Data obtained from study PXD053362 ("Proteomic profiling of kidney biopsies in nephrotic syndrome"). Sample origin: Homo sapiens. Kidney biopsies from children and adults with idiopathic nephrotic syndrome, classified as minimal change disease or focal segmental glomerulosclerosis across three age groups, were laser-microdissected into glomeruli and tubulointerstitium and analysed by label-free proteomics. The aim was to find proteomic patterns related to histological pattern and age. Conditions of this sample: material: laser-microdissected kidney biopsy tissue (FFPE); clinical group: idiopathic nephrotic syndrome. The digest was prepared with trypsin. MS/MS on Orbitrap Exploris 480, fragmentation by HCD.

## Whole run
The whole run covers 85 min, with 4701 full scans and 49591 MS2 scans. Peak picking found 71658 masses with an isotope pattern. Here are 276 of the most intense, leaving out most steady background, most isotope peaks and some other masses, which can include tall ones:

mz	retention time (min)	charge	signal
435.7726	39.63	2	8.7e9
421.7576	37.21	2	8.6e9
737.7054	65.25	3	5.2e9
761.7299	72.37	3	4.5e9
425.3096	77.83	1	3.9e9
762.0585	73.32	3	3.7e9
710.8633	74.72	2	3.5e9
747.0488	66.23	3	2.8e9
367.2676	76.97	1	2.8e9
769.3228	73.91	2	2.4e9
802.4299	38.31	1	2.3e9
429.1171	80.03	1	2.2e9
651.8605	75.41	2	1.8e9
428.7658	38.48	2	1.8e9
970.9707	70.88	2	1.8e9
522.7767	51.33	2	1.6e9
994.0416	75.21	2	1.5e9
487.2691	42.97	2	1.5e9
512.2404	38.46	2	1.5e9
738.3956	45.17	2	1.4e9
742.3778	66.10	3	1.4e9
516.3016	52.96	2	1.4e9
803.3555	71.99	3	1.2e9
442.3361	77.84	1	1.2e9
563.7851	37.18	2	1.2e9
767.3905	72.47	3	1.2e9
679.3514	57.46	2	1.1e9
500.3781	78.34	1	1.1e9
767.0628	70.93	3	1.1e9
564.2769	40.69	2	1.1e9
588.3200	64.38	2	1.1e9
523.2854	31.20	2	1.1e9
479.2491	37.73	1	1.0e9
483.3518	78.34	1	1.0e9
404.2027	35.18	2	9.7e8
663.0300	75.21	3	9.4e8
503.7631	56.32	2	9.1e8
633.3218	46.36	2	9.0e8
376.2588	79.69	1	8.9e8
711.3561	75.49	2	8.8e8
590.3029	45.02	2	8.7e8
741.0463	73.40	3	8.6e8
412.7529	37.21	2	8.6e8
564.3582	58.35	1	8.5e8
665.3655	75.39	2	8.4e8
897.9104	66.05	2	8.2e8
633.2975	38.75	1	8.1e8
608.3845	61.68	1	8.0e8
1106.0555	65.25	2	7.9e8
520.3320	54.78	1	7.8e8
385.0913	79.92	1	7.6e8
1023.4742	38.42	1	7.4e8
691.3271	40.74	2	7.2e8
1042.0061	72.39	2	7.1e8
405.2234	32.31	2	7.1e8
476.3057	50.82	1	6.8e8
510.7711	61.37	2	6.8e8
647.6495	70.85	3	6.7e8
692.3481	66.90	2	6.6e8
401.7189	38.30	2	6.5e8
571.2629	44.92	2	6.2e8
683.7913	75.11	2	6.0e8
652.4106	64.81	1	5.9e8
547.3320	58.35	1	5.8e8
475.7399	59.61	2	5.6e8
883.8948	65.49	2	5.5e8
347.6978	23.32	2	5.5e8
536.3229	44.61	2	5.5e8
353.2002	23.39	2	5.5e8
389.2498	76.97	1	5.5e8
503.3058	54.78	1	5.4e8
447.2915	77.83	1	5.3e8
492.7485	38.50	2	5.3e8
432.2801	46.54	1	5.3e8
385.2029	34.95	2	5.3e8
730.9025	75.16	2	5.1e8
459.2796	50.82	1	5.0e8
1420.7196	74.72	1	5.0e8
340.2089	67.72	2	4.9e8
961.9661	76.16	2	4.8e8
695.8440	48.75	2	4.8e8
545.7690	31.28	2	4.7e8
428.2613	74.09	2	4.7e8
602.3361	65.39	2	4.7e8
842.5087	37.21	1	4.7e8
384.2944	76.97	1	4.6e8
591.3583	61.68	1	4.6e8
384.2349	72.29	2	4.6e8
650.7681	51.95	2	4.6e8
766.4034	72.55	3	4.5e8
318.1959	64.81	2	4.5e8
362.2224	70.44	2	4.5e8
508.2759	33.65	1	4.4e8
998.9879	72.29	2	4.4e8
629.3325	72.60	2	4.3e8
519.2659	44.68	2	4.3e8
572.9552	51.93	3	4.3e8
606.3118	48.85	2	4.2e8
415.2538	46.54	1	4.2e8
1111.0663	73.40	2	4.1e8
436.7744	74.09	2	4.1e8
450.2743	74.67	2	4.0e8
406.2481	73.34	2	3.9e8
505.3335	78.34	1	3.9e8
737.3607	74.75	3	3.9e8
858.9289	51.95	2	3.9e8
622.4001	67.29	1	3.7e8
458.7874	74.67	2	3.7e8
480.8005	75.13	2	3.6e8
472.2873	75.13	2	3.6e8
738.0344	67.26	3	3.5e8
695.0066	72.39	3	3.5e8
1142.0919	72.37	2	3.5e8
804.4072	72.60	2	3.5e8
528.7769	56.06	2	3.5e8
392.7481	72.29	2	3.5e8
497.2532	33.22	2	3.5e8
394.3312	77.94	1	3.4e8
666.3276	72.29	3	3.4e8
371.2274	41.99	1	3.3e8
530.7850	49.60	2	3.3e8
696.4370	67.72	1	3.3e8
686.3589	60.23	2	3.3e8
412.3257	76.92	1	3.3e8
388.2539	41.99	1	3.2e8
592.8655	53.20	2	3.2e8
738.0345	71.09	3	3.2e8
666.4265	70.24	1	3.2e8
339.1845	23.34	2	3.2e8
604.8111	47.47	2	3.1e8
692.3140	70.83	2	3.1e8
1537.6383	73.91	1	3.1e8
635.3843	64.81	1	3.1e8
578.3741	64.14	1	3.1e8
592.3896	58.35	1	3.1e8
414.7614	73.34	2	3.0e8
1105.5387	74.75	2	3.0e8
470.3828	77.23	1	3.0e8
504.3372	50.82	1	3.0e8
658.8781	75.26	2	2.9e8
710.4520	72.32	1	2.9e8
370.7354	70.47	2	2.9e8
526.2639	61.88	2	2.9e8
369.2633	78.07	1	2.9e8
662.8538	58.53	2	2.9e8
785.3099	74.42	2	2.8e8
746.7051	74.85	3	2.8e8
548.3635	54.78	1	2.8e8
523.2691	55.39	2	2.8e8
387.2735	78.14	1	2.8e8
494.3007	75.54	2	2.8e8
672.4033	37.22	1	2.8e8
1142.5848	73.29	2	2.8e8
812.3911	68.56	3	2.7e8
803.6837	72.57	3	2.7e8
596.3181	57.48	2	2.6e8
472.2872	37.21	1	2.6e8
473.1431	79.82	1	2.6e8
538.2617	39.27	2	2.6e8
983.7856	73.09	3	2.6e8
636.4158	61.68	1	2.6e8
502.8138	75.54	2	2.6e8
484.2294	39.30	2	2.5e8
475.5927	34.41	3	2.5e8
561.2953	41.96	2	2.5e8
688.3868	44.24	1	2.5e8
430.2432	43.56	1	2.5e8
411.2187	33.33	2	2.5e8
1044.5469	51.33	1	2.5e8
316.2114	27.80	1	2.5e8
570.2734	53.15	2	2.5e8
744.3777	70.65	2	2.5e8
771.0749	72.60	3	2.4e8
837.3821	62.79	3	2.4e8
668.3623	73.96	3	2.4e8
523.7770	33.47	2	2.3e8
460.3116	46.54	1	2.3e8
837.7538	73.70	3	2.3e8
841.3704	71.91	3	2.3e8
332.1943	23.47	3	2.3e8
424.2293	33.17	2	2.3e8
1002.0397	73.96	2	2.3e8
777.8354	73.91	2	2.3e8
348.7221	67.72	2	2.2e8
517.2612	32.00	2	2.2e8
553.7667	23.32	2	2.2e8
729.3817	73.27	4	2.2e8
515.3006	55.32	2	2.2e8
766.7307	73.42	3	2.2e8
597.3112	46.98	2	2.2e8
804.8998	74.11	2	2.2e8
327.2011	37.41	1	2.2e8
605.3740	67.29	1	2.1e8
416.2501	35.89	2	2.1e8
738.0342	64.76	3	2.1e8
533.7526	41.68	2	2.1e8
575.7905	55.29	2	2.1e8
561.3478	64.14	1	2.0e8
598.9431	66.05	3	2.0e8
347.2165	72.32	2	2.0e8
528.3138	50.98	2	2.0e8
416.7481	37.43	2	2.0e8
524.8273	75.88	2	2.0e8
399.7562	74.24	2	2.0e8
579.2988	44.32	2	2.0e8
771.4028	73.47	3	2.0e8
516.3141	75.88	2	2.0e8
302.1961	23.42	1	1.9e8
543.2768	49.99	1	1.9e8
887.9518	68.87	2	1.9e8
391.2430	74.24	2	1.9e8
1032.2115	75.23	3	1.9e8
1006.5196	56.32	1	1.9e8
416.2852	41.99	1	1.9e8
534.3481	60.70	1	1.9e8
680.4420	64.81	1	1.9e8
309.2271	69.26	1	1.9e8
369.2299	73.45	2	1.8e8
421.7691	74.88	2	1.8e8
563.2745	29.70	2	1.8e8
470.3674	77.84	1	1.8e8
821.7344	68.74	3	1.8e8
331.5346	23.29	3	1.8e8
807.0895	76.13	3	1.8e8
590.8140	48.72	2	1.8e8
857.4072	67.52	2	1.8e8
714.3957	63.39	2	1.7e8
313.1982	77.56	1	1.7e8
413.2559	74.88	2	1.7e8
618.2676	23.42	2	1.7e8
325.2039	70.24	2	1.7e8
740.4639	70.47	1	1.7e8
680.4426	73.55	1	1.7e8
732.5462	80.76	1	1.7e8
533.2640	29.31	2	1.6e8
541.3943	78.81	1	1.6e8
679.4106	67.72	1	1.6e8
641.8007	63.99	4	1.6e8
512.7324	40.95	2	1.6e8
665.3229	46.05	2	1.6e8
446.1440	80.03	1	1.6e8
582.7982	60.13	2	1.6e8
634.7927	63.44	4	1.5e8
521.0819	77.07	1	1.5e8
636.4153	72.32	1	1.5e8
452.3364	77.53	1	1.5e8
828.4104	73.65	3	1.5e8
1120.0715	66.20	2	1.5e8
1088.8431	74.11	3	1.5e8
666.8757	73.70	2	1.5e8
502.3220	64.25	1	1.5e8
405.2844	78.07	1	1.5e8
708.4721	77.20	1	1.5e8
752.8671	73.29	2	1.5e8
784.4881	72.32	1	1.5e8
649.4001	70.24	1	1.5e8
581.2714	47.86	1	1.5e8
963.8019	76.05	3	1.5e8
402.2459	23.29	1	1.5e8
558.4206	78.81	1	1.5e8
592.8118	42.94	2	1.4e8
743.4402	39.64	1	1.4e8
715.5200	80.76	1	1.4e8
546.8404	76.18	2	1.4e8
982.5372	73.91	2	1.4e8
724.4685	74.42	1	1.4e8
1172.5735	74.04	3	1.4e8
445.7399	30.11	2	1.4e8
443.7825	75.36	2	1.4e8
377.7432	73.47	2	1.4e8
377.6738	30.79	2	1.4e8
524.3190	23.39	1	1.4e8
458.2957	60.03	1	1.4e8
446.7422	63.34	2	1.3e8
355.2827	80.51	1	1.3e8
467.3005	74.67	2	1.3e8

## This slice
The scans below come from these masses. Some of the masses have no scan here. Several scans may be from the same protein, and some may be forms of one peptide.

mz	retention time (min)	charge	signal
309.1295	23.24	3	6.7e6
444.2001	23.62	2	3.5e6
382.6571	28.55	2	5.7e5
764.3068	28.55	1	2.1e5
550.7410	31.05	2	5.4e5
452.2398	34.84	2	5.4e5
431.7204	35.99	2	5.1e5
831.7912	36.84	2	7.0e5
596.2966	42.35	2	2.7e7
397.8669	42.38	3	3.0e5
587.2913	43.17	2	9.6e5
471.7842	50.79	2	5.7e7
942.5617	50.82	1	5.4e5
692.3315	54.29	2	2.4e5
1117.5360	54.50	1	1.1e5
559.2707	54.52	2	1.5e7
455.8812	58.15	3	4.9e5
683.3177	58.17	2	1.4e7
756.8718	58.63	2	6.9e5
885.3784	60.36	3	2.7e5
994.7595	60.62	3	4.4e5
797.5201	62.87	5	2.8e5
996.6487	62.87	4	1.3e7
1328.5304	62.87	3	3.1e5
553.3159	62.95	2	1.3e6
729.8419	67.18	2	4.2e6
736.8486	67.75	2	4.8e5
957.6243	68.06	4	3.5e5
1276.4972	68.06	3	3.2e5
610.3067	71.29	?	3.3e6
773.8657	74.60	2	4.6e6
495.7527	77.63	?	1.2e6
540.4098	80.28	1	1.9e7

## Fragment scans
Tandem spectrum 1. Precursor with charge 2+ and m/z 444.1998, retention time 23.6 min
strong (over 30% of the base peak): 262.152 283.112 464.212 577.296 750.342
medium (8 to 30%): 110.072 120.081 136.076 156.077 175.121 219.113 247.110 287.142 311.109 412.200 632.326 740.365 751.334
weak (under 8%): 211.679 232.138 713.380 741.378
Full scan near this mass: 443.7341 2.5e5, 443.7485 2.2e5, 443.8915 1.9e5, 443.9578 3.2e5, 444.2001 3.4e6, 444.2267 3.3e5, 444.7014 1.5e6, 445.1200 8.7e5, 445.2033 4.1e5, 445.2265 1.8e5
Marked peaks:
175.12 → y1 +R
262.15 → y2 +S
464.21 → y4 +SD
577.30 → y5 +L
740.37 → y6 +Y
311.11 → b2 +M(ox)Y
247.11 → b2-64
283.11 → a2
412.20 → precursor-64(2+)
136.08 → immonium Y
Proposed peptides:
1. M(ox)YLSDSR 0.99
From: Uromodulin (UMOD, P07911)

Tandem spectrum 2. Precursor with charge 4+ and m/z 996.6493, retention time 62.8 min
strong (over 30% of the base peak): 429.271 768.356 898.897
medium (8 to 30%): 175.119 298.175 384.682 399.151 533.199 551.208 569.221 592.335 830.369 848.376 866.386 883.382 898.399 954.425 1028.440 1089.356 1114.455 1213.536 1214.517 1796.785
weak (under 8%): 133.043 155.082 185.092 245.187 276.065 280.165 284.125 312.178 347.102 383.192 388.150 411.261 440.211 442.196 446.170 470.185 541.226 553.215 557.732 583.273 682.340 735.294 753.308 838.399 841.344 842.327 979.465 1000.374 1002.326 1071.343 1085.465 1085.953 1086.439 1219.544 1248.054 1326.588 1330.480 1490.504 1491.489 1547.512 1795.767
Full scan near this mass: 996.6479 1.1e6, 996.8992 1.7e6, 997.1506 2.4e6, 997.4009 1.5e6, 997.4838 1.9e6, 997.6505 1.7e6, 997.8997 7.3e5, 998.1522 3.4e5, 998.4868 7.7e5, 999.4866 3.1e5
Marked peaks:
175.12 → y1 +R
312.18 → y2 +H
768.36 → y6
384.68 → y6(2+)
883.38 → y7 +D
442.20 → y7(2+)
954.43 → y8 +A
1114.46 → y9 +C(cam)
557.73 → y9(2+)
1213.54 → y10 +V
1326.59 → y11 +L
1795.77 → y16
898.40 → y16(2+)
1085.47 → y19(2+) +DC(cam)V
553.22 → b5
1002.33 → b8 +C(cam)EC(cam)
1089.36 → b9 +S
1330.48 → b12 +PGS
1490.50 → b13 +C(cam)
1547.51 → b14 +G
841.34 → y15-17(2+)
1071.34 → b9-18
284.13 → int PEG
347.10 → int C(cam)AD
383.19 → int PGLD
399.15 → int PEGD
446.17 → int GLDC(cam)
583.27 → int PEGDAL
133.04 → immonium C(cam)
898.90 → y16(2+) iso1
1796.79 → y16 iso1
Proposed peptides:
1. GDGWHC(cam)EC(cam)SPGSC(cam)GPGLDC(cam)VPEGDALVC(cam)ADPC(cam)QAHR 0.90
From: Uromodulin (UMOD, P07911)

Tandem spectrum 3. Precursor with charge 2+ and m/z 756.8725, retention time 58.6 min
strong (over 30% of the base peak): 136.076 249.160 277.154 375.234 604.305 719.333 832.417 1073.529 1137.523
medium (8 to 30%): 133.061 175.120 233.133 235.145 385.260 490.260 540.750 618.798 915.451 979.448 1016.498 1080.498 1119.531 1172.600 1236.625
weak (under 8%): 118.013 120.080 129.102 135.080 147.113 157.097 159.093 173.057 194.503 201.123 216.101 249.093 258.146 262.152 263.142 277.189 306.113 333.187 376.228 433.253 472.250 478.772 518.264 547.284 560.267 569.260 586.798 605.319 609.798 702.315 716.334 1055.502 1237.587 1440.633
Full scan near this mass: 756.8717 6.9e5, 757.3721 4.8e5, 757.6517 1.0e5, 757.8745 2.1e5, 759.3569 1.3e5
Marked peaks:
175.12 → y1 +R
262.15 → y2 +S
375.23 → y3 +L
490.26 → y4 +D
547.28 → y5 +G
604.31 → y6 +G
719.33 → y7 +D
832.42 → y8 +L
979.45 → y9 +M(ox)
1080.50 → y10 +T
540.75 → y10(2+)
1137.52 → y11 +G
569.26 → y11(2+)
618.80 → y12(2+) +V
277.15 → b2 +LY
376.23 → b3 +V
472.25 → y4-18
702.32 → y7-17
915.45 → y9-64
1016.50 → y10-64
1073.53 → y11-64
560.27 → y11-18(2+)
586.80 → y12-64(2+)
609.80 → y12-18(2+)
249.16 → a2
129.10 → int VG-28
157.10 → int VG
173.06 → int DG
201.12 → int LS
249.09 → int TM(ox)
258.15 → int VGT
306.11 → int GTM(ox)
136.08 → immonium Y
Proposed peptides:
1. LYVGTM(ox)LDGGDLSR 0.99
From: Uromodulin (UMOD, P07911)

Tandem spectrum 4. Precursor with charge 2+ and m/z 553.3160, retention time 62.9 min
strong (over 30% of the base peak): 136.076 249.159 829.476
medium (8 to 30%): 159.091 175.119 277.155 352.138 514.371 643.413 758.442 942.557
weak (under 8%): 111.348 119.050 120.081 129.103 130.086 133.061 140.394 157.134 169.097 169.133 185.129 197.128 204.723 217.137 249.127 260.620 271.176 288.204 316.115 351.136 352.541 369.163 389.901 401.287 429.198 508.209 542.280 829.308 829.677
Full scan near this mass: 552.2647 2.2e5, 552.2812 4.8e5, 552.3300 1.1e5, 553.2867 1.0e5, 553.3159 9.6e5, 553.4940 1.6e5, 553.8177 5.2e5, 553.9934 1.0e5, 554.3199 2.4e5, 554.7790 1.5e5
Marked peaks:
175.12 → y1 +R
288.20 → y2 +I
401.29 → y3 +I
514.37 → y4 +I
643.41 → y5 +E
758.44 → y6 +D
829.48 → y7 +A
942.56 → y8 +L
277.16 → b2 +YL
271.18 → y2-17
249.16 → a2
157.13 → int LA-28
185.13 → int LA
316.12 → int ADE
429.20 → int LADE
136.08 → immonium Y
Proposed peptides:
1. YLADEIIIR 0.99
From: Uromodulin (UMOD, P07911)

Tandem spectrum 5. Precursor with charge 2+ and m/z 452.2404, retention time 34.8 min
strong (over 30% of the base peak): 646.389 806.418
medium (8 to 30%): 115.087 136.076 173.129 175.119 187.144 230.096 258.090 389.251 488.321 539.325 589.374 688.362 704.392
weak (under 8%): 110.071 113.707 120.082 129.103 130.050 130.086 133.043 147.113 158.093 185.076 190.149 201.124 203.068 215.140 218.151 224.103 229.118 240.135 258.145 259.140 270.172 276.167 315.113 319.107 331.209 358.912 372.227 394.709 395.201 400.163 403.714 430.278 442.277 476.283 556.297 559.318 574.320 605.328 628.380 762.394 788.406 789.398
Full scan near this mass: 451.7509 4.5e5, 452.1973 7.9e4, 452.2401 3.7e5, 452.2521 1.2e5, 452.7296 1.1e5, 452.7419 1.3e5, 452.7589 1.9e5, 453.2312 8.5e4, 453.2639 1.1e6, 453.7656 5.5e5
Marked peaks:
175.12 → y1 +R
276.17 → y2 +T
389.25 → y3 +L
488.32 → y4 +V
589.37 → y5 +T
646.39 → y6 +G
806.42 → y7 +C(cam)
403.71 → y7(2+)
258.09 → b2 +PC(cam)
315.11 → b3 +G
158.09 → y1-17
259.14 → y2-17
372.23 → y3-17
628.38 → y6-18
788.41 → y7-18
789.40 → y7-17
394.71 → y7-18(2+)
395.20 → y7-17(2+)
230.10 → a2
173.13 → int TV-28
187.14 → int LT-28
201.12 → int TV
215.14 → int LT
240.14 → int GTV-18
258.15 → int GTV
319.11 → int C(cam)GT
133.04 → immonium C(cam)
Proposed peptides:
1. PC(cam)GTVLTR 0.99
From: Uromodulin (UMOD, P07911)

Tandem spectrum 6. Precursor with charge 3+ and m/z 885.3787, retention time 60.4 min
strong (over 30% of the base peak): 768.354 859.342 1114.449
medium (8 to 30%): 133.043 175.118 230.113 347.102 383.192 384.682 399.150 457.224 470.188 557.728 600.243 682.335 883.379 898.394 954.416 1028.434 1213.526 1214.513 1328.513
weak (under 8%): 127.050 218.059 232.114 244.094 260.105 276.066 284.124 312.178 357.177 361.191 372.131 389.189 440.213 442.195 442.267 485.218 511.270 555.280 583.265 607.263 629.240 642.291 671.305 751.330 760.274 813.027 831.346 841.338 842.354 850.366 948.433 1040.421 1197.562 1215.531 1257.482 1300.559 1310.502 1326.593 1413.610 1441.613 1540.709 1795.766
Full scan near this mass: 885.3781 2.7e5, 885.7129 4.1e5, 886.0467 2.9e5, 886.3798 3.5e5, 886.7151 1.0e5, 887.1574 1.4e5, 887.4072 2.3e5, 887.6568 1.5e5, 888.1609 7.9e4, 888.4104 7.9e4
Relative to scan 2, this peptide measures about 1329.45 Da lighter. The peaks in common include scan 2's y7(2+), y8, y9, y9(2+), y10, y11, y16 and y16(2+). Shifted by that mass: that scan's b14 to 218.06 (b2 here).
Marked peaks:
175.12 → y1 +R
312.18 → y2 +H
511.27 → y4 +QA
671.31 → y5 +C(cam)
768.35 → y6 +P
384.68 → y6(2+)
883.38 → y7 +D
442.20 → y7(2+)
954.42 → y8 +A
1114.45 → y9 +C(cam)
557.73 → y9(2+)
1213.53 → y10 +V
607.26 → y10(2+)
1326.59 → y11 +L
1795.77 → y16
898.39 → y16(2+)
813.03 → y22(3+)
218.06 → b2 +C(cam)G
372.13 → b4 +PG
485.22 → b5 +L
600.24 → b6 +D
760.27 → b7 +C(cam)
859.34 → b8 +V
1257.48 → b12
1328.51 → b13 +A
1441.61 → b14 +L
751.33 → y6-17
841.34 → b8-18
1310.50 → b13-18
133.04 → a1
457.22 → a5
831.35 → a8
1413.61 → a14
244.09 → int GDA
260.11 → int C(cam)V
276.07 → int DC(cam)
284.12 → int PEG
347.10 → int C(cam)AD
357.18 → int GDAL
383.19 → int PGLD
399.15 → int PEGD
470.19 → int PEGDA
642.29 → int PGLDC(cam)V
Proposed peptides:
1. C(cam)GPGLDC(cam)VPEGDALVC(cam)ADPC(cam)QAHR 0.99
From: Uromodulin (UMOD, P07911)

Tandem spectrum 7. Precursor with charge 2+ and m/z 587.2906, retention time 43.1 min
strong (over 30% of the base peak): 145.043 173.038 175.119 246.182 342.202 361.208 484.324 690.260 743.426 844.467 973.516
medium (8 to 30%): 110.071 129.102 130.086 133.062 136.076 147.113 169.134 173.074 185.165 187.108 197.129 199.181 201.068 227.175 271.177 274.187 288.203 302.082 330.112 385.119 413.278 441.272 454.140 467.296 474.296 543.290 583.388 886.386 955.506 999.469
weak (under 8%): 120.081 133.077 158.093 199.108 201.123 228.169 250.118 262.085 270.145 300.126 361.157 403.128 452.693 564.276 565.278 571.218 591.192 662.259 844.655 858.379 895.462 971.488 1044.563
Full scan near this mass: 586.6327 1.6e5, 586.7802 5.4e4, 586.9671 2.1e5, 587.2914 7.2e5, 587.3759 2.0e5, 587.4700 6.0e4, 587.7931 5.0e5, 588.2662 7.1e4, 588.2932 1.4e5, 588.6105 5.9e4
Marked peaks: -
Proposed peptides: no confident match

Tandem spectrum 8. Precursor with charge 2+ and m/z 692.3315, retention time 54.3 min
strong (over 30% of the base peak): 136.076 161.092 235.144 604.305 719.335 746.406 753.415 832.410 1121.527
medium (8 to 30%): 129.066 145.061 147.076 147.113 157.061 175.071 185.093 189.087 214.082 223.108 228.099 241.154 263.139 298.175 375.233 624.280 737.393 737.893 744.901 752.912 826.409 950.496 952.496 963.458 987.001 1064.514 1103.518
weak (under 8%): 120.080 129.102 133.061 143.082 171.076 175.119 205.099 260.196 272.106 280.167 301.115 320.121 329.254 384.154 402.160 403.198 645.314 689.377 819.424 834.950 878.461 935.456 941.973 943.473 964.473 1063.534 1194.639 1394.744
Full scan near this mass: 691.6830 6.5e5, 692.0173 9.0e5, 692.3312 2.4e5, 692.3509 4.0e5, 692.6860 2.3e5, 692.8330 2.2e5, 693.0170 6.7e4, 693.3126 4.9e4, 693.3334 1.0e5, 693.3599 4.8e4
Compared with scan 3, this peptide measures about 129.08 Da lighter. Recurring here: that scan's y1, y3, y6, y7 and y8.
Marked peaks:
175.12 → y1 +R
375.23 → y3 +LS
604.31 → y6 +GGD
719.34 → y7 +D
832.41 → y8 +L
963.46 → y9 +M
1064.51 → y10 +T
1121.53 → y11 +G
263.14 → b2 +YV
1103.52 → y11-18
403.20 → b4-18
235.14 → a2
136.08 → immonium Y
Proposed peptides:
1. YVGTMLDGGDLSR 0.99
From: Uromodulin (UMOD, P07911)

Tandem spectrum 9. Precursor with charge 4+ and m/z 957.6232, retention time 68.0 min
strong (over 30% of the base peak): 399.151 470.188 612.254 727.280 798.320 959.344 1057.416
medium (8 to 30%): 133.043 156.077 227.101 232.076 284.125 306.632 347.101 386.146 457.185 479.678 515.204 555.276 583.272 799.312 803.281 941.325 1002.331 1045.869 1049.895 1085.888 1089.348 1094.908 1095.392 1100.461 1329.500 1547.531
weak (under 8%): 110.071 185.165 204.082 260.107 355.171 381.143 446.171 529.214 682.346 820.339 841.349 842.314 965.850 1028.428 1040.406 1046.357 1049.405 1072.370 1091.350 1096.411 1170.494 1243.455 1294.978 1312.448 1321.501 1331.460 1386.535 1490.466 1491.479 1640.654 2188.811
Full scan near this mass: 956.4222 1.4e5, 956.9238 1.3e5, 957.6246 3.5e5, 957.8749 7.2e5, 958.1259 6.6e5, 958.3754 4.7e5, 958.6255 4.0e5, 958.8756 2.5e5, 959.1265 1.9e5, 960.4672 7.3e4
Relative to scan 2, this peptide measures about 156.10 Da lighter. Recurring here: scan 2's b8, b9 and b14. Moved by the same mass, divided by the ion's charge: scan 2's y2 to 156.08 (y1 here), y6 to 612.25 (y5 here), y6(2+) to 306.63 (y5(2+) here), y7 to 727.28 (y6 here), y8 to 798.32 (y7 here).
Marked peaks:
156.08 → y1 +H
355.17 → y3 +QA
515.20 → y4 +C(cam)
612.25 → y5 +P
306.63 → y5(2+)
727.28 → y6 +D
798.32 → y7 +A
479.68 → y8(2+) +C(cam)
1057.42 → y9 +V
529.21 → y9(2+)
1170.49 → y10 +L
820.34 → y15(2+)
1002.33 → b8
1089.35 → b9 +S
1490.47 → b13
1547.53 → b14 +G
2188.81 → b20
1094.91 → b20(2+)
1329.50 → b25(2+)
941.33 → y8-17
1040.41 → y9-17
1312.45 → b12-18
1085.89 → b20-18(2+)
204.08 → int C(cam)A-28
227.10 → int PE
232.08 → int C(cam)A
260.11 → int C(cam)V
284.13 → int PEG
347.10 → int C(cam)AD
386.15 → int PC(cam)Q
399.15 → int PEGD
446.17 → int GLDC(cam)
457.19 → int PC(cam)QA
470.19 → int PEGDA
583.27 → int PEGDAL
110.07 → immonium H
133.04 → immonium C(cam)
1491.48 → b13 iso1
Proposed peptides:
1. GDGWHC(cam)EC(cam)SPGSC(cam)GPGLDC(cam)VPEGDALVC(cam)ADPC(cam)QAH 0.90
From: Uromodulin (UMOD, P07911)

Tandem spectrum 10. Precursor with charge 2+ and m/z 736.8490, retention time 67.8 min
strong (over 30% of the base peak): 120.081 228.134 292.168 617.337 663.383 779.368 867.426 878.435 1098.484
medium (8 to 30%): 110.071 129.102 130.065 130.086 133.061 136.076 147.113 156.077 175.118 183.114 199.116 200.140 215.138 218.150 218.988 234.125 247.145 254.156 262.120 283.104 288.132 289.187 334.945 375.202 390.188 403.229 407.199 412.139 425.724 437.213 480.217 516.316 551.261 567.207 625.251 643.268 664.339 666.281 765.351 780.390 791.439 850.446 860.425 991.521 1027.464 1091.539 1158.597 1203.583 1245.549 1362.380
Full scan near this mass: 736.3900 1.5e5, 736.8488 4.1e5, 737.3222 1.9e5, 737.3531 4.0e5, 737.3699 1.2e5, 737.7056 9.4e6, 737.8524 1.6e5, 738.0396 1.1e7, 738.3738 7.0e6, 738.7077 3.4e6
Marked peaks: -
Proposed peptides: unassigned

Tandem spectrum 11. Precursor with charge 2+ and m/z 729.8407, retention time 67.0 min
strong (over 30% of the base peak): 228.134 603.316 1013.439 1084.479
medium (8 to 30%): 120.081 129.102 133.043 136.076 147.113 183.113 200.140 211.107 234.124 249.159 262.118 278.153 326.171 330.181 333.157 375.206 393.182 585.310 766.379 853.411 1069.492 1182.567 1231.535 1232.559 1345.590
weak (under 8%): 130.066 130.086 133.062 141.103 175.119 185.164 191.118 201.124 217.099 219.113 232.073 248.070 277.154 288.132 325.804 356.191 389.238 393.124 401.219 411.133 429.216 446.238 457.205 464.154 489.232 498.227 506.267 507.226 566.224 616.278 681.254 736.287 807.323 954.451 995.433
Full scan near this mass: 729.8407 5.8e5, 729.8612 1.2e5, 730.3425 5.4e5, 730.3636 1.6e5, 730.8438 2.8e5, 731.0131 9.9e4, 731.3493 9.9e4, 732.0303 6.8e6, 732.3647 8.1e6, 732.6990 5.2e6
Marked peaks:
147.11 → y1 +K
278.15 → y2 +M
393.18 → y3 +D
506.27 → y4 +L
603.32 → y5 +P
766.38 → y6 +Y
853.41 → y7 +S
1013.44 → y8 +C(cam)
507.23 → y8(2+)
1084.48 → y9 +A
1231.54 → y10 +F
616.28 → y10(2+)
1345.59 → y11 +N
228.13 → b2 +IN
375.21 → b3 +F
446.24 → b4 +A
129.10 → y1-18
130.09 → y1-17
489.23 → y4-17
585.31 → y5-18
995.43 → y8-18
211.11 → b2-17
429.22 → b4-17
200.14 → a2
191.12 → int FA-28
219.11 → int FA
232.07 → int AC(cam)
234.12 → int NF-28
248.07 → int C(cam)S
262.12 → int NF
326.17 → int PLD
333.16 → int NFA
393.12 → int C(cam)SY-18
411.13 → int C(cam)SY
120.08 → immonium F
133.04 → immonium C(cam)
136.08 → immonium Y
Proposed peptides:
1. INFAC(cam)SYPLDMK 0.99
From: Uromodulin (UMOD, P07911)

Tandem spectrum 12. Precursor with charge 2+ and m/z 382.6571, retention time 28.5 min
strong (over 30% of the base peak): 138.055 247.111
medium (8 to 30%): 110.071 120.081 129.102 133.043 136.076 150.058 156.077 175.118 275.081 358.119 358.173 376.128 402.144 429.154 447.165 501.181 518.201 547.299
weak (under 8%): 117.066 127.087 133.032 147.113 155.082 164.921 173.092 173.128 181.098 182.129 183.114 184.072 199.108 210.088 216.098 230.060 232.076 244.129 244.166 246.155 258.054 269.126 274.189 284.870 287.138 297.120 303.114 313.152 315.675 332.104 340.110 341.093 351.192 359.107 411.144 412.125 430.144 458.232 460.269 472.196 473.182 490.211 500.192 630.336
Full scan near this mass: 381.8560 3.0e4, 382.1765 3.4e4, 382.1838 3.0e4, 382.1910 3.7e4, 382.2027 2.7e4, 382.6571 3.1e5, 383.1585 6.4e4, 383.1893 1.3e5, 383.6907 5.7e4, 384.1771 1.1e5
Marked peaks:
150.06 → y1 +M
247.11 → y2 +P
275.08 → b2 +C(cam)N
376.13 → b3 +T
447.17 → b4 +A
518.20 → b5 +A
258.05 → b2-17
358.12 → b3-18
429.15 → b4-18
500.19 → b5-18
501.18 → b5-17
133.04 → a1
490.21 → a5
155.08 → int TA-18
173.09 → int TA
216.10 → int NT
244.13 → int TAA
358.17 → int NTAA
Proposed peptides:
1. C(cam)NTAAPM 0.95
From: Uromodulin (UMOD, P07911)

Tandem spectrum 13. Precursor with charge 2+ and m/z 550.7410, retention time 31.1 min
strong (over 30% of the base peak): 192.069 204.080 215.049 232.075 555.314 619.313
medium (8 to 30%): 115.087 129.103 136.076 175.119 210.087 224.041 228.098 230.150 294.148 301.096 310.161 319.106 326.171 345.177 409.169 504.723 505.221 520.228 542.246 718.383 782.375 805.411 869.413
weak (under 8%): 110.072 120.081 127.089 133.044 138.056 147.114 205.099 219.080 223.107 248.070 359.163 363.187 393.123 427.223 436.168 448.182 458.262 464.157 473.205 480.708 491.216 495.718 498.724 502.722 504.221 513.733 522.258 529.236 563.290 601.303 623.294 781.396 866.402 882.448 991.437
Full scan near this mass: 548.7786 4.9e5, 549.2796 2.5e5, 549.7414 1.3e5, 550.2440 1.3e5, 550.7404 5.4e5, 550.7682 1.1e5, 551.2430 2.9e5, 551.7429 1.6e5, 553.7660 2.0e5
Marked peaks:
147.11 → y1 +K
294.15 → y2 +M(ox)
409.17 → y3 +D
522.26 → y4 +L
619.31 → y5 +P
310.16 → y5(2+)
782.38 → y6 +Y
869.41 → y7 +S
232.08 → b2 +AC(cam)
319.11 → b3 +S
129.10 → y1-18
230.15 → y2-64
345.18 → y3-64
458.26 → y4-64
555.31 → y5-64
601.30 → y5-18
805.41 → y7-64
301.10 → b3-18
464.16 → b4-18
204.08 → a2
326.17 → int PLD
473.21 → int PLDM(ox)
133.04 → immonium C(cam)
136.08 → immonium Y
Proposed peptides:
1. AC(cam)SYPLDM(ox)K 0.99
From: Uromodulin (UMOD, P07911)

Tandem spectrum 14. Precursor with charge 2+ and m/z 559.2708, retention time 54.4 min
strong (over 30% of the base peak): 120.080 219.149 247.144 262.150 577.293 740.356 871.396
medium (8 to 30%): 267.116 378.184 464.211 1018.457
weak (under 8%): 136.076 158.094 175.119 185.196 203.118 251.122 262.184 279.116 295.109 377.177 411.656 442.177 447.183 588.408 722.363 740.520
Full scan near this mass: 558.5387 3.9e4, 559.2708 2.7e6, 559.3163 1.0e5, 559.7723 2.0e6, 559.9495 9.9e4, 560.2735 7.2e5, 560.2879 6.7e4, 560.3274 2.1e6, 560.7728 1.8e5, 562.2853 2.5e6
Relative to scan 1, the neutral mass is about 230.14 Da heavier. Recurring here: scan 1's y1, y2, y4, y5 and y6.
Marked peaks:
175.12 → y1 +R
262.15 → y2 +S
377.18 → y3 +D
464.21 → y4 +S
577.29 → y5 +L
740.36 → y6 +Y
871.40 → y7 +M
1018.46 → y8 +F
247.14 → b2 +VF
378.18 → b3 +M
158.09 → y1-17
447.18 → y4-17
219.15 → a2
251.12 → int FM-28
267.12 → int MY-28
279.12 → int FM
295.11 → int MY
442.18 → int FMY
120.08 → immonium F
136.08 → immonium Y
Proposed peptides:
1. VFMYLSDSR 0.99
From: Uromodulin (UMOD, P07911)

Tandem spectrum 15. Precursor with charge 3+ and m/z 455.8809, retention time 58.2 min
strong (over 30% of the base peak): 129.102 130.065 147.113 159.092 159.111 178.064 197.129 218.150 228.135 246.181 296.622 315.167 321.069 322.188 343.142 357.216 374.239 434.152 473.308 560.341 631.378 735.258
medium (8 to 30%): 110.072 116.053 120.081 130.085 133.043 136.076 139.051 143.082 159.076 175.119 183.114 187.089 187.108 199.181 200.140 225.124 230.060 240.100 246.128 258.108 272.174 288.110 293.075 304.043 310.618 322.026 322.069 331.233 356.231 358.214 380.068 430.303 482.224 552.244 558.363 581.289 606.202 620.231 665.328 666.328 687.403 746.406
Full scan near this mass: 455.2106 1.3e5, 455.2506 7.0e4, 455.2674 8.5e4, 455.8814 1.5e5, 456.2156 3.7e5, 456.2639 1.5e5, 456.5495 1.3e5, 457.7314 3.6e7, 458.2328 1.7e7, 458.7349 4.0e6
Marked peaks:
147.11 → y1 +K
246.18 → y2 +V
374.24 → y3 +Q
473.31 → y4 +V
560.34 → y5 +S
631.38 → y6 +A
746.41 → y7 +D
321.07 → b2 +C(cam)C(cam)
434.15 → b3 +L
620.23 → b4 +W
735.26 → b5 +D
129.10 → y1-18
130.09 → y1-17
356.23 → y3-18
357.22 → y3-17
133.04 → a1
293.08 → a2
159.08 → int AS
159.11 → int SV-28
187.11 → int SV
200.14 → int VQ-28
228.14 → int VQ
315.17 → int SVQ
159.09 → immonium W
Proposed peptides:
1. C(cam)C(cam)LWDASVQVK 0.99
From: Uromodulin (UMOD, P07911)

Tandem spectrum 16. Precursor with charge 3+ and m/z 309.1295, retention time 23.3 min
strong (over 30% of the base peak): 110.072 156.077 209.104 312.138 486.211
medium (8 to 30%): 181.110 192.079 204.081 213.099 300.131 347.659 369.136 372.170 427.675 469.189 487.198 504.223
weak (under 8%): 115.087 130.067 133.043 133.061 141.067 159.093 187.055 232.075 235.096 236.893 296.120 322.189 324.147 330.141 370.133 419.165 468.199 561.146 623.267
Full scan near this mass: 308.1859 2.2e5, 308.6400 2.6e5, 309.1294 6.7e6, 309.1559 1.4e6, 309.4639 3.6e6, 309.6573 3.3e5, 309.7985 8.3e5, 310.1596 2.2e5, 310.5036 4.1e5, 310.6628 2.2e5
Marked peaks:
156.08 → y1 +H
213.10 → y2 +G
300.13 → y3 +S
486.21 → y4 +W
623.27 → y5 +H
312.14 → y5(2+)
347.66 → y6(2+) +A
427.68 → y7(2+) +C(cam)
232.08 → b2 +AC(cam)
468.20 → y4-18
204.08 → a2
181.11 → int AH-28
209.10 → int AH
324.15 → int HW
369.14 → int C(cam)AH
110.07 → immonium H
133.04 → immonium C(cam)
159.09 → immonium W
Proposed peptides:
1. AC(cam)AHWSGH 0.99
From: Uromodulin (UMOD, P07911)

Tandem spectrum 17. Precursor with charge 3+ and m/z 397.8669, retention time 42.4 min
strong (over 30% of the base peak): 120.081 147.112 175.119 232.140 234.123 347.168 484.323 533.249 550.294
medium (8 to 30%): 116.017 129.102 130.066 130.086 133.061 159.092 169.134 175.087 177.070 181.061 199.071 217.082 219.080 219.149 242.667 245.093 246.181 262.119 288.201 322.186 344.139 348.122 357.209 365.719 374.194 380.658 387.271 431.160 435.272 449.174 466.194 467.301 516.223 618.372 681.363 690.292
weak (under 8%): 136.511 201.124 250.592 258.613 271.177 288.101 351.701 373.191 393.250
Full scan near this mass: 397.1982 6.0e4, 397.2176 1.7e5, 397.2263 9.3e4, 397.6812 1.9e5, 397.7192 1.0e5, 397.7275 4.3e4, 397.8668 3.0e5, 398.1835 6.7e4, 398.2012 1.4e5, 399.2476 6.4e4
Marked peaks:
175.12 → y1 +R
288.20 → y2 +L
387.27 → y3 +V
484.32 → y4 +P
242.67 → y4(2+)
219.08 → b2 +M(ox)A
348.12 → b3 +E
449.17 → b4 +T
271.18 → y2-17
467.30 → y4-17
431.16 → b4-18
Proposed peptides:
1. M(ox)AETC(cam)VPVLR 0.99
From: Uromodulin (UMOD, P07911)

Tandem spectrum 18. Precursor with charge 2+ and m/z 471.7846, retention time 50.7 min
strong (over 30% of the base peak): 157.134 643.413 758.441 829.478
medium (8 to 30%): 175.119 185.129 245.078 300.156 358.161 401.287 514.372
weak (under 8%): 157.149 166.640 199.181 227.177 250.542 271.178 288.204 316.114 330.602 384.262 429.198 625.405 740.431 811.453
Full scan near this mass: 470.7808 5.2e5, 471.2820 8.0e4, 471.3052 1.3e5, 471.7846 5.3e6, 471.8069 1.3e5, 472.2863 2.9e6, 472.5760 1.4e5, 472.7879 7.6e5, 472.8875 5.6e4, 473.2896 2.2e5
Against scan 4, this peptide measures about 163.06 Da lighter. The peaks in common include that scan's y1, y2, y3, y4, y5, y6 and y7.
Marked peaks:
175.12 → y1 +R
288.20 → y2 +I
401.29 → y3 +I
514.37 → y4 +I
643.41 → y5 +E
758.44 → y6 +D
829.48 → y7 +A
185.13 → b2 +LA
300.16 → b3 +D
429.20 → b4 +E
271.18 → y2-17
384.26 → y3-17
625.41 → y5-18
740.43 → y6-18
157.13 → a2
199.18 → int II-28
227.18 → int II
245.08 → int DE
316.11 → int ADE
358.16 → int DEI
Proposed peptides:
1. LADEIIIR 0.99
From: Uromodulin (UMOD, P07911)

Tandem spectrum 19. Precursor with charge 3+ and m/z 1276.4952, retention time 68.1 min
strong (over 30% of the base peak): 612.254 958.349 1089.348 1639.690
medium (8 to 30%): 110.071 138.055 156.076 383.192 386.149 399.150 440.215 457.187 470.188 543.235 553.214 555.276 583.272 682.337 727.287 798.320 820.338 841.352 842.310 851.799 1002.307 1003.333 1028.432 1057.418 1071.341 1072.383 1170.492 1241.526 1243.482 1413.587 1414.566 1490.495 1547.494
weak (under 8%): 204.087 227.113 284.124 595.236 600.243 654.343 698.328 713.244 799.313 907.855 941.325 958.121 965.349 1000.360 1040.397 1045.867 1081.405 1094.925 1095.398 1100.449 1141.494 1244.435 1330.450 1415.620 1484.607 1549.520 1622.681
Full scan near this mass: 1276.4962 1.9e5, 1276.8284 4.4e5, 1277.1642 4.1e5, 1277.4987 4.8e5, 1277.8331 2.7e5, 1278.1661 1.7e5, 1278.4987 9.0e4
The same neutral mass as scan 9, in a different charge state and at about the same time. Recurring here: that scan's b13, y1, y5, y6, y7, y9, y10 and y15(2+).
Marked peaks:
156.08 → y1 +H
227.11 → y2 +A
612.25 → y5 +PC(cam)Q
727.29 → y6 +D
798.32 → y7 +A
958.35 → y8 +C(cam)
1057.42 → y9 +V
1170.49 → y10 +L
1241.53 → y11 +A
1413.59 → y13 +GD
1639.69 → y15 +PE
820.34 → y15(2+)
553.21 → b5
713.24 → b6 +C(cam)
1002.31 → b8 +EC(cam)
1089.35 → b9 +S
1330.45 → b12 +PGS
1490.50 → b13 +C(cam)
1547.49 → b14 +G
965.35 → b18(2+)
595.24 → y5-17
941.33 → y8-17
1040.40 → y9-17
1622.68 → y15-17
1484.61 → y28-18(2+)
1071.34 → b9-18
284.12 → int PEG
383.19 → int PGLD
386.15 → int PC(cam)Q
399.15 → int PEGD
457.19 → int PC(cam)QA
470.19 → int PEGDA
583.27 → int PEGDAL
110.07 → immonium H
Proposed peptides:
1. GDGWHC(cam)EC(cam)SPGSC(cam)GPGLDC(cam)VPEGDALVC(cam)ADPC(cam)QAH 0.99
From: Uromodulin (UMOD, P07911)

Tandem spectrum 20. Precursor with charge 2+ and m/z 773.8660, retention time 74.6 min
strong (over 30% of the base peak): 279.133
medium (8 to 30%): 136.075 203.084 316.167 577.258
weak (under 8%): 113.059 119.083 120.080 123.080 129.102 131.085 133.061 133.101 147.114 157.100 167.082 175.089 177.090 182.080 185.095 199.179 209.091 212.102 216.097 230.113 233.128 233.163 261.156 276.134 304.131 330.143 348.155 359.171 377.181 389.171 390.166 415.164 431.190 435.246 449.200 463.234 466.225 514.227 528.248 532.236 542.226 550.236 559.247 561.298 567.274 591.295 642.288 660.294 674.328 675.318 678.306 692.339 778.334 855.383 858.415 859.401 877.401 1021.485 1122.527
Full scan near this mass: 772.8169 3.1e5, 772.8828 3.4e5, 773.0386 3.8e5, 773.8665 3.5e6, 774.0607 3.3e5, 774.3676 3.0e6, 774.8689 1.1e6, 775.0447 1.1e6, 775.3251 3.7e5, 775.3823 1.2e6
Marked peaks:
182.08 → y1 +Y
279.13 → y2 +P
855.38 → y7
203.08 → b2 +MA
316.17 → b3 +L
463.23 → b4 +F
591.30 → b5 +Q
692.34 → b6 +T
390.17 → y3-17
674.33 → b6-18
675.32 → b6-17
858.42 → b8-18
859.40 → b8-17
1021.49 → b9-18
1122.53 → b10-18
175.09 → a2
212.10 → int QT-18
230.11 → int QT
233.16 → int LF-28
261.16 → int LF
276.13 → int FQ
330.14 → int PSY-18
348.16 → int PSY
359.17 → int FQT-18
377.18 → int FQT
449.20 → int TPSY
577.26 → int PSYTQ
120.08 → immonium F
136.08 → immonium Y
Proposed peptides:
1. MALFQTPSYTQPY 0.99
From: Uromodulin (UMOD, P07911)

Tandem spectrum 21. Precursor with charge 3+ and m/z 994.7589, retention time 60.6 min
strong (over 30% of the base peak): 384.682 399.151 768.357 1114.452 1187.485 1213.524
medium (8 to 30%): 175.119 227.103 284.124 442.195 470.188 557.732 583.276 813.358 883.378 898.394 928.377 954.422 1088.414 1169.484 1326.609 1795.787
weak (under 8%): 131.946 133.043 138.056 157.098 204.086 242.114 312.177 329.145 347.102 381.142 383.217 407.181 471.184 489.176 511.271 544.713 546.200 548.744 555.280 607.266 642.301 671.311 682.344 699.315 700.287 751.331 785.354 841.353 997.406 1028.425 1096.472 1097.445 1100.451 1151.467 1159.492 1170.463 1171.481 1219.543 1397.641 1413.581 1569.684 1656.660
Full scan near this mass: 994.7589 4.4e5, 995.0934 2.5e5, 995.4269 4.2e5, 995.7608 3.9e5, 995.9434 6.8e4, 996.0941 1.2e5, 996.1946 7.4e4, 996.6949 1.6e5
Compared with scan 6, the neutral mass is about 328.14 Da heavier. Shared peaks include scan 6's y8, y9, y9(2+), y10, y10(2+), y11, y16 and y16(2+). Shifted by that mass: that scan's b2 to 546.20 (b6 here), b5 to 813.36 (b9 here), b6 to 928.38 (b10 here), b7 to 1088.41 (b11 here), b8 to 1187.49 (b12 here).
Marked peaks:
175.12 → y1 +R
312.18 → y2 +H
383.22 → y3 +A
511.27 → y4 +Q
671.31 → y5 +C(cam)
768.36 → y6 +P
384.68 → y6(2+)
883.38 → y7 +D
442.20 → y7(2+)
954.42 → y8 +A
1114.45 → y9 +C(cam)
557.73 → y9(2+)
1213.52 → y10 +V
607.27 → y10(2+)
1326.61 → y11 +L
1397.64 → y12 +A
699.32 → y12(2+)
1569.68 → y14 +GD
785.35 → y14(2+)
1795.79 → y16 +PE
898.39 → y16(2+)
242.11 → b3 +SPG
329.15 → b4 +S
489.18 → b5 +C(cam)
546.20 → b6 +G
813.36 → b9 +PGL
928.38 → b10 +D
1088.41 → b11 +C(cam)
1187.49 → b12 +V
1413.58 → b14 +PE
1656.66 → b17 +GDA
751.33 → y6-17
841.35 → y15-17(2+)
1169.48 → b12-18
157.10 → a2
1159.49 → a12
227.10 → int PE
284.12 → int PEG
347.10 → int C(cam)AD
399.15 → int PEGD
470.19 → int PEGDA
583.28 → int PEGDAL
133.04 → immonium C(cam)
Proposed peptides:
1. SPGSC(cam)GPGLDC(cam)VPEGDALVC(cam)ADPC(cam)QAHR 0.98
From: Uromodulin (UMOD, P07911)

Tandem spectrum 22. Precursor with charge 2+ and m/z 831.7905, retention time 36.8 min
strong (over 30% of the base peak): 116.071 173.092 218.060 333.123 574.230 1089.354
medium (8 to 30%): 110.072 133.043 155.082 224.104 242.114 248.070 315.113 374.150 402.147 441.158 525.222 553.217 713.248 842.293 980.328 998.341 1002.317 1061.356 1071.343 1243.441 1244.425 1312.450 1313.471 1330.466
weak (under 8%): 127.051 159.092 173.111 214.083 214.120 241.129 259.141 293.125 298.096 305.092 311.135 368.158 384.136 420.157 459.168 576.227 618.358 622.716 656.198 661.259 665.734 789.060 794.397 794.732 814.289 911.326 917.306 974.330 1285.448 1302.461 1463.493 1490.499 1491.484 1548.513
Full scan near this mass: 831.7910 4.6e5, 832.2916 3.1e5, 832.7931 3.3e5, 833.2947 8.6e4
Relative to scan 9, this peptide measures about 2164.90 Da lighter. Shared peaks include that scan's b8, b9 and b13.
Marked peaks:
116.07 → y1 +P
173.09 → y2 +G
333.12 → y3 +C(cam)
420.16 → y4 +S
574.23 → y6 +PG
661.26 → y7 +S
553.22 → b5
713.25 → b6 +C(cam)
842.29 → b7 +E
1002.32 → b8 +C(cam)
1089.35 → b9 +S
1330.47 → b12 +PGS
665.73 → b12(2+)
1490.50 → b13 +C(cam)
155.08 → y2-18
315.11 → y3-18
402.15 → y4-18
459.17 → y5-18
1071.34 → b9-18
1312.45 → b12-18
525.22 → a5
974.33 → a8
1061.36 → a9
1302.46 → a12
218.06 → int C(cam)G
224.10 → int SPG-18
242.11 → int SPG
248.07 → int C(cam)S
298.10 → int HC(cam)
305.09 → int GSC(cam)
110.07 → immonium H
133.04 → immonium C(cam)
159.09 → immonium W
Proposed peptides:
1. GDGWHC(cam)EC(cam)SPGSC(cam)GP 0.99
From: Uromodulin (UMOD, P07911)

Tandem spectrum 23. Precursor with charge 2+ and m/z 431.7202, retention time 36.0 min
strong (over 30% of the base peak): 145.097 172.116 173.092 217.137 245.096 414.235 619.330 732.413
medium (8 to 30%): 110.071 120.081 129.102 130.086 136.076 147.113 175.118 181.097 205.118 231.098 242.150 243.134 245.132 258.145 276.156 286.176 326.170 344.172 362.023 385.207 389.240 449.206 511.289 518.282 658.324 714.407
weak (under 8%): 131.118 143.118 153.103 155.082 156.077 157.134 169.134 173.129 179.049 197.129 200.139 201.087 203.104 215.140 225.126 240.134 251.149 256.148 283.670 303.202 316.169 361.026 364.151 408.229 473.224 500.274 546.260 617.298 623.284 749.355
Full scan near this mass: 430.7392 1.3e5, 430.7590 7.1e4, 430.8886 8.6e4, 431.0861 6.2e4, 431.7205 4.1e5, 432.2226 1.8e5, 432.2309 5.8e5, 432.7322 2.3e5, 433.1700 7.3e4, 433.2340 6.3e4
Marked peaks:
205.12 → y2 +VS
449.21 → y4 +PM(ox)
173.09 → b2 +TA
286.18 → b3 +L
414.24 → b4 +Q
511.29 → b5 +P
658.32 → b6 +M(ox)
385.21 → y4-64
155.08 → b2-18
145.10 → a2
Proposed peptides:
1. TALQPM(ox)VS 0.90
2. TALQP(ox)MVS 0.05
These differ only in where the modification sits.
From: Uromodulin (UMOD, P07911)

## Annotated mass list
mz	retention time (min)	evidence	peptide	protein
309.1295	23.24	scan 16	AC(cam)AHWSGH	UMOD
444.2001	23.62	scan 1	M(ox)YLSDSR	UMOD
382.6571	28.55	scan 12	C(cam)NTAAPM	UMOD
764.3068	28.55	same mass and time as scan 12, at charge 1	C(cam)NTAAPM	UMOD
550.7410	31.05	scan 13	AC(cam)SYPLDM(ox)K	UMOD
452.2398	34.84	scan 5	PC(cam)GTVLTR	UMOD
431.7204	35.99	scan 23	TALQPM(ox)VS (site uncertain)	UMOD
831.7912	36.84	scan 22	GDGWHC(cam)EC(cam)SPGSC(cam)GP	UMOD
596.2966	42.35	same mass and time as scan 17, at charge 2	M(ox)AETC(cam)VPVLR	UMOD
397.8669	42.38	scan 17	M(ox)AETC(cam)VPVLR	UMOD
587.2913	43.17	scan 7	unknown	-
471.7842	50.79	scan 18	LADEIIIR	UMOD
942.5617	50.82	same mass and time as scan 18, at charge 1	LADEIIIR	UMOD
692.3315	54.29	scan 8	YVGTMLDGGDLSR	UMOD
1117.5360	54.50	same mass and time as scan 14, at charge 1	VFMYLSDSR	UMOD
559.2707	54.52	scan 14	VFMYLSDSR	UMOD
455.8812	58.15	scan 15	C(cam)C(cam)LWDASVQVK	UMOD
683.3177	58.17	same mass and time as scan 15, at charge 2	C(cam)C(cam)LWDASVQVK	UMOD
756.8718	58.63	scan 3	LYVGTM(ox)LDGGDLSR	UMOD
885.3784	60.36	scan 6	C(cam)GPGLDC(cam)VPEGDALVC(cam)ADPC(cam)QAHR	UMOD
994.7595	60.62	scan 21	SPGSC(cam)GPGLDC(cam)VPEGDALVC(cam)ADPC(cam)QAHR	UMOD
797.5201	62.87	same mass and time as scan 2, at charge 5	GDGWHC(cam)EC(cam)SPGSC(cam)GPGLDC(cam)VPEGDALVC(cam)ADPC(cam)QAHR	UMOD
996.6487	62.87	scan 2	GDGWHC(cam)EC(cam)SPGSC(cam)GPGLDC(cam)VPEGDALVC(cam)ADPC(cam)QAHR	UMOD
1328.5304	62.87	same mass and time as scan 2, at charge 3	GDGWHC(cam)EC(cam)SPGSC(cam)GPGLDC(cam)VPEGDALVC(cam)ADPC(cam)QAHR	UMOD
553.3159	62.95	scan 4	YLADEIIIR	UMOD
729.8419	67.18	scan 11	INFAC(cam)SYPLDMK	UMOD
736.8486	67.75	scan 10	unknown	-
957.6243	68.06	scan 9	GDGWHC(cam)EC(cam)SPGSC(cam)GPGLDC(cam)VPEGDALVC(cam)ADPC(cam)QAH	UMOD
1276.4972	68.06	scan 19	GDGWHC(cam)EC(cam)SPGSC(cam)GPGLDC(cam)VPEGDALVC(cam)ADPC(cam)QAH	UMOD
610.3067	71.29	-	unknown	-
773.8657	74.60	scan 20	MALFQTPSYTQPY	UMOD
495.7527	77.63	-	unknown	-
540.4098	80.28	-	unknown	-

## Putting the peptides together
- Scans 1, 2, 3, 4, 5, 6, 8, 9, 11, 12, 13, 14, 15, 16, 17, 18, 19, 20, 21, 22 and 23: 20 peptides of Uromodulin (UMOD, P07911). These scans cover residues 143-178, 213-229, 247-265, 357-365, 388-395, 407-415, 421-432, 437-444, 460-472 and 485-498 of its 640 residues.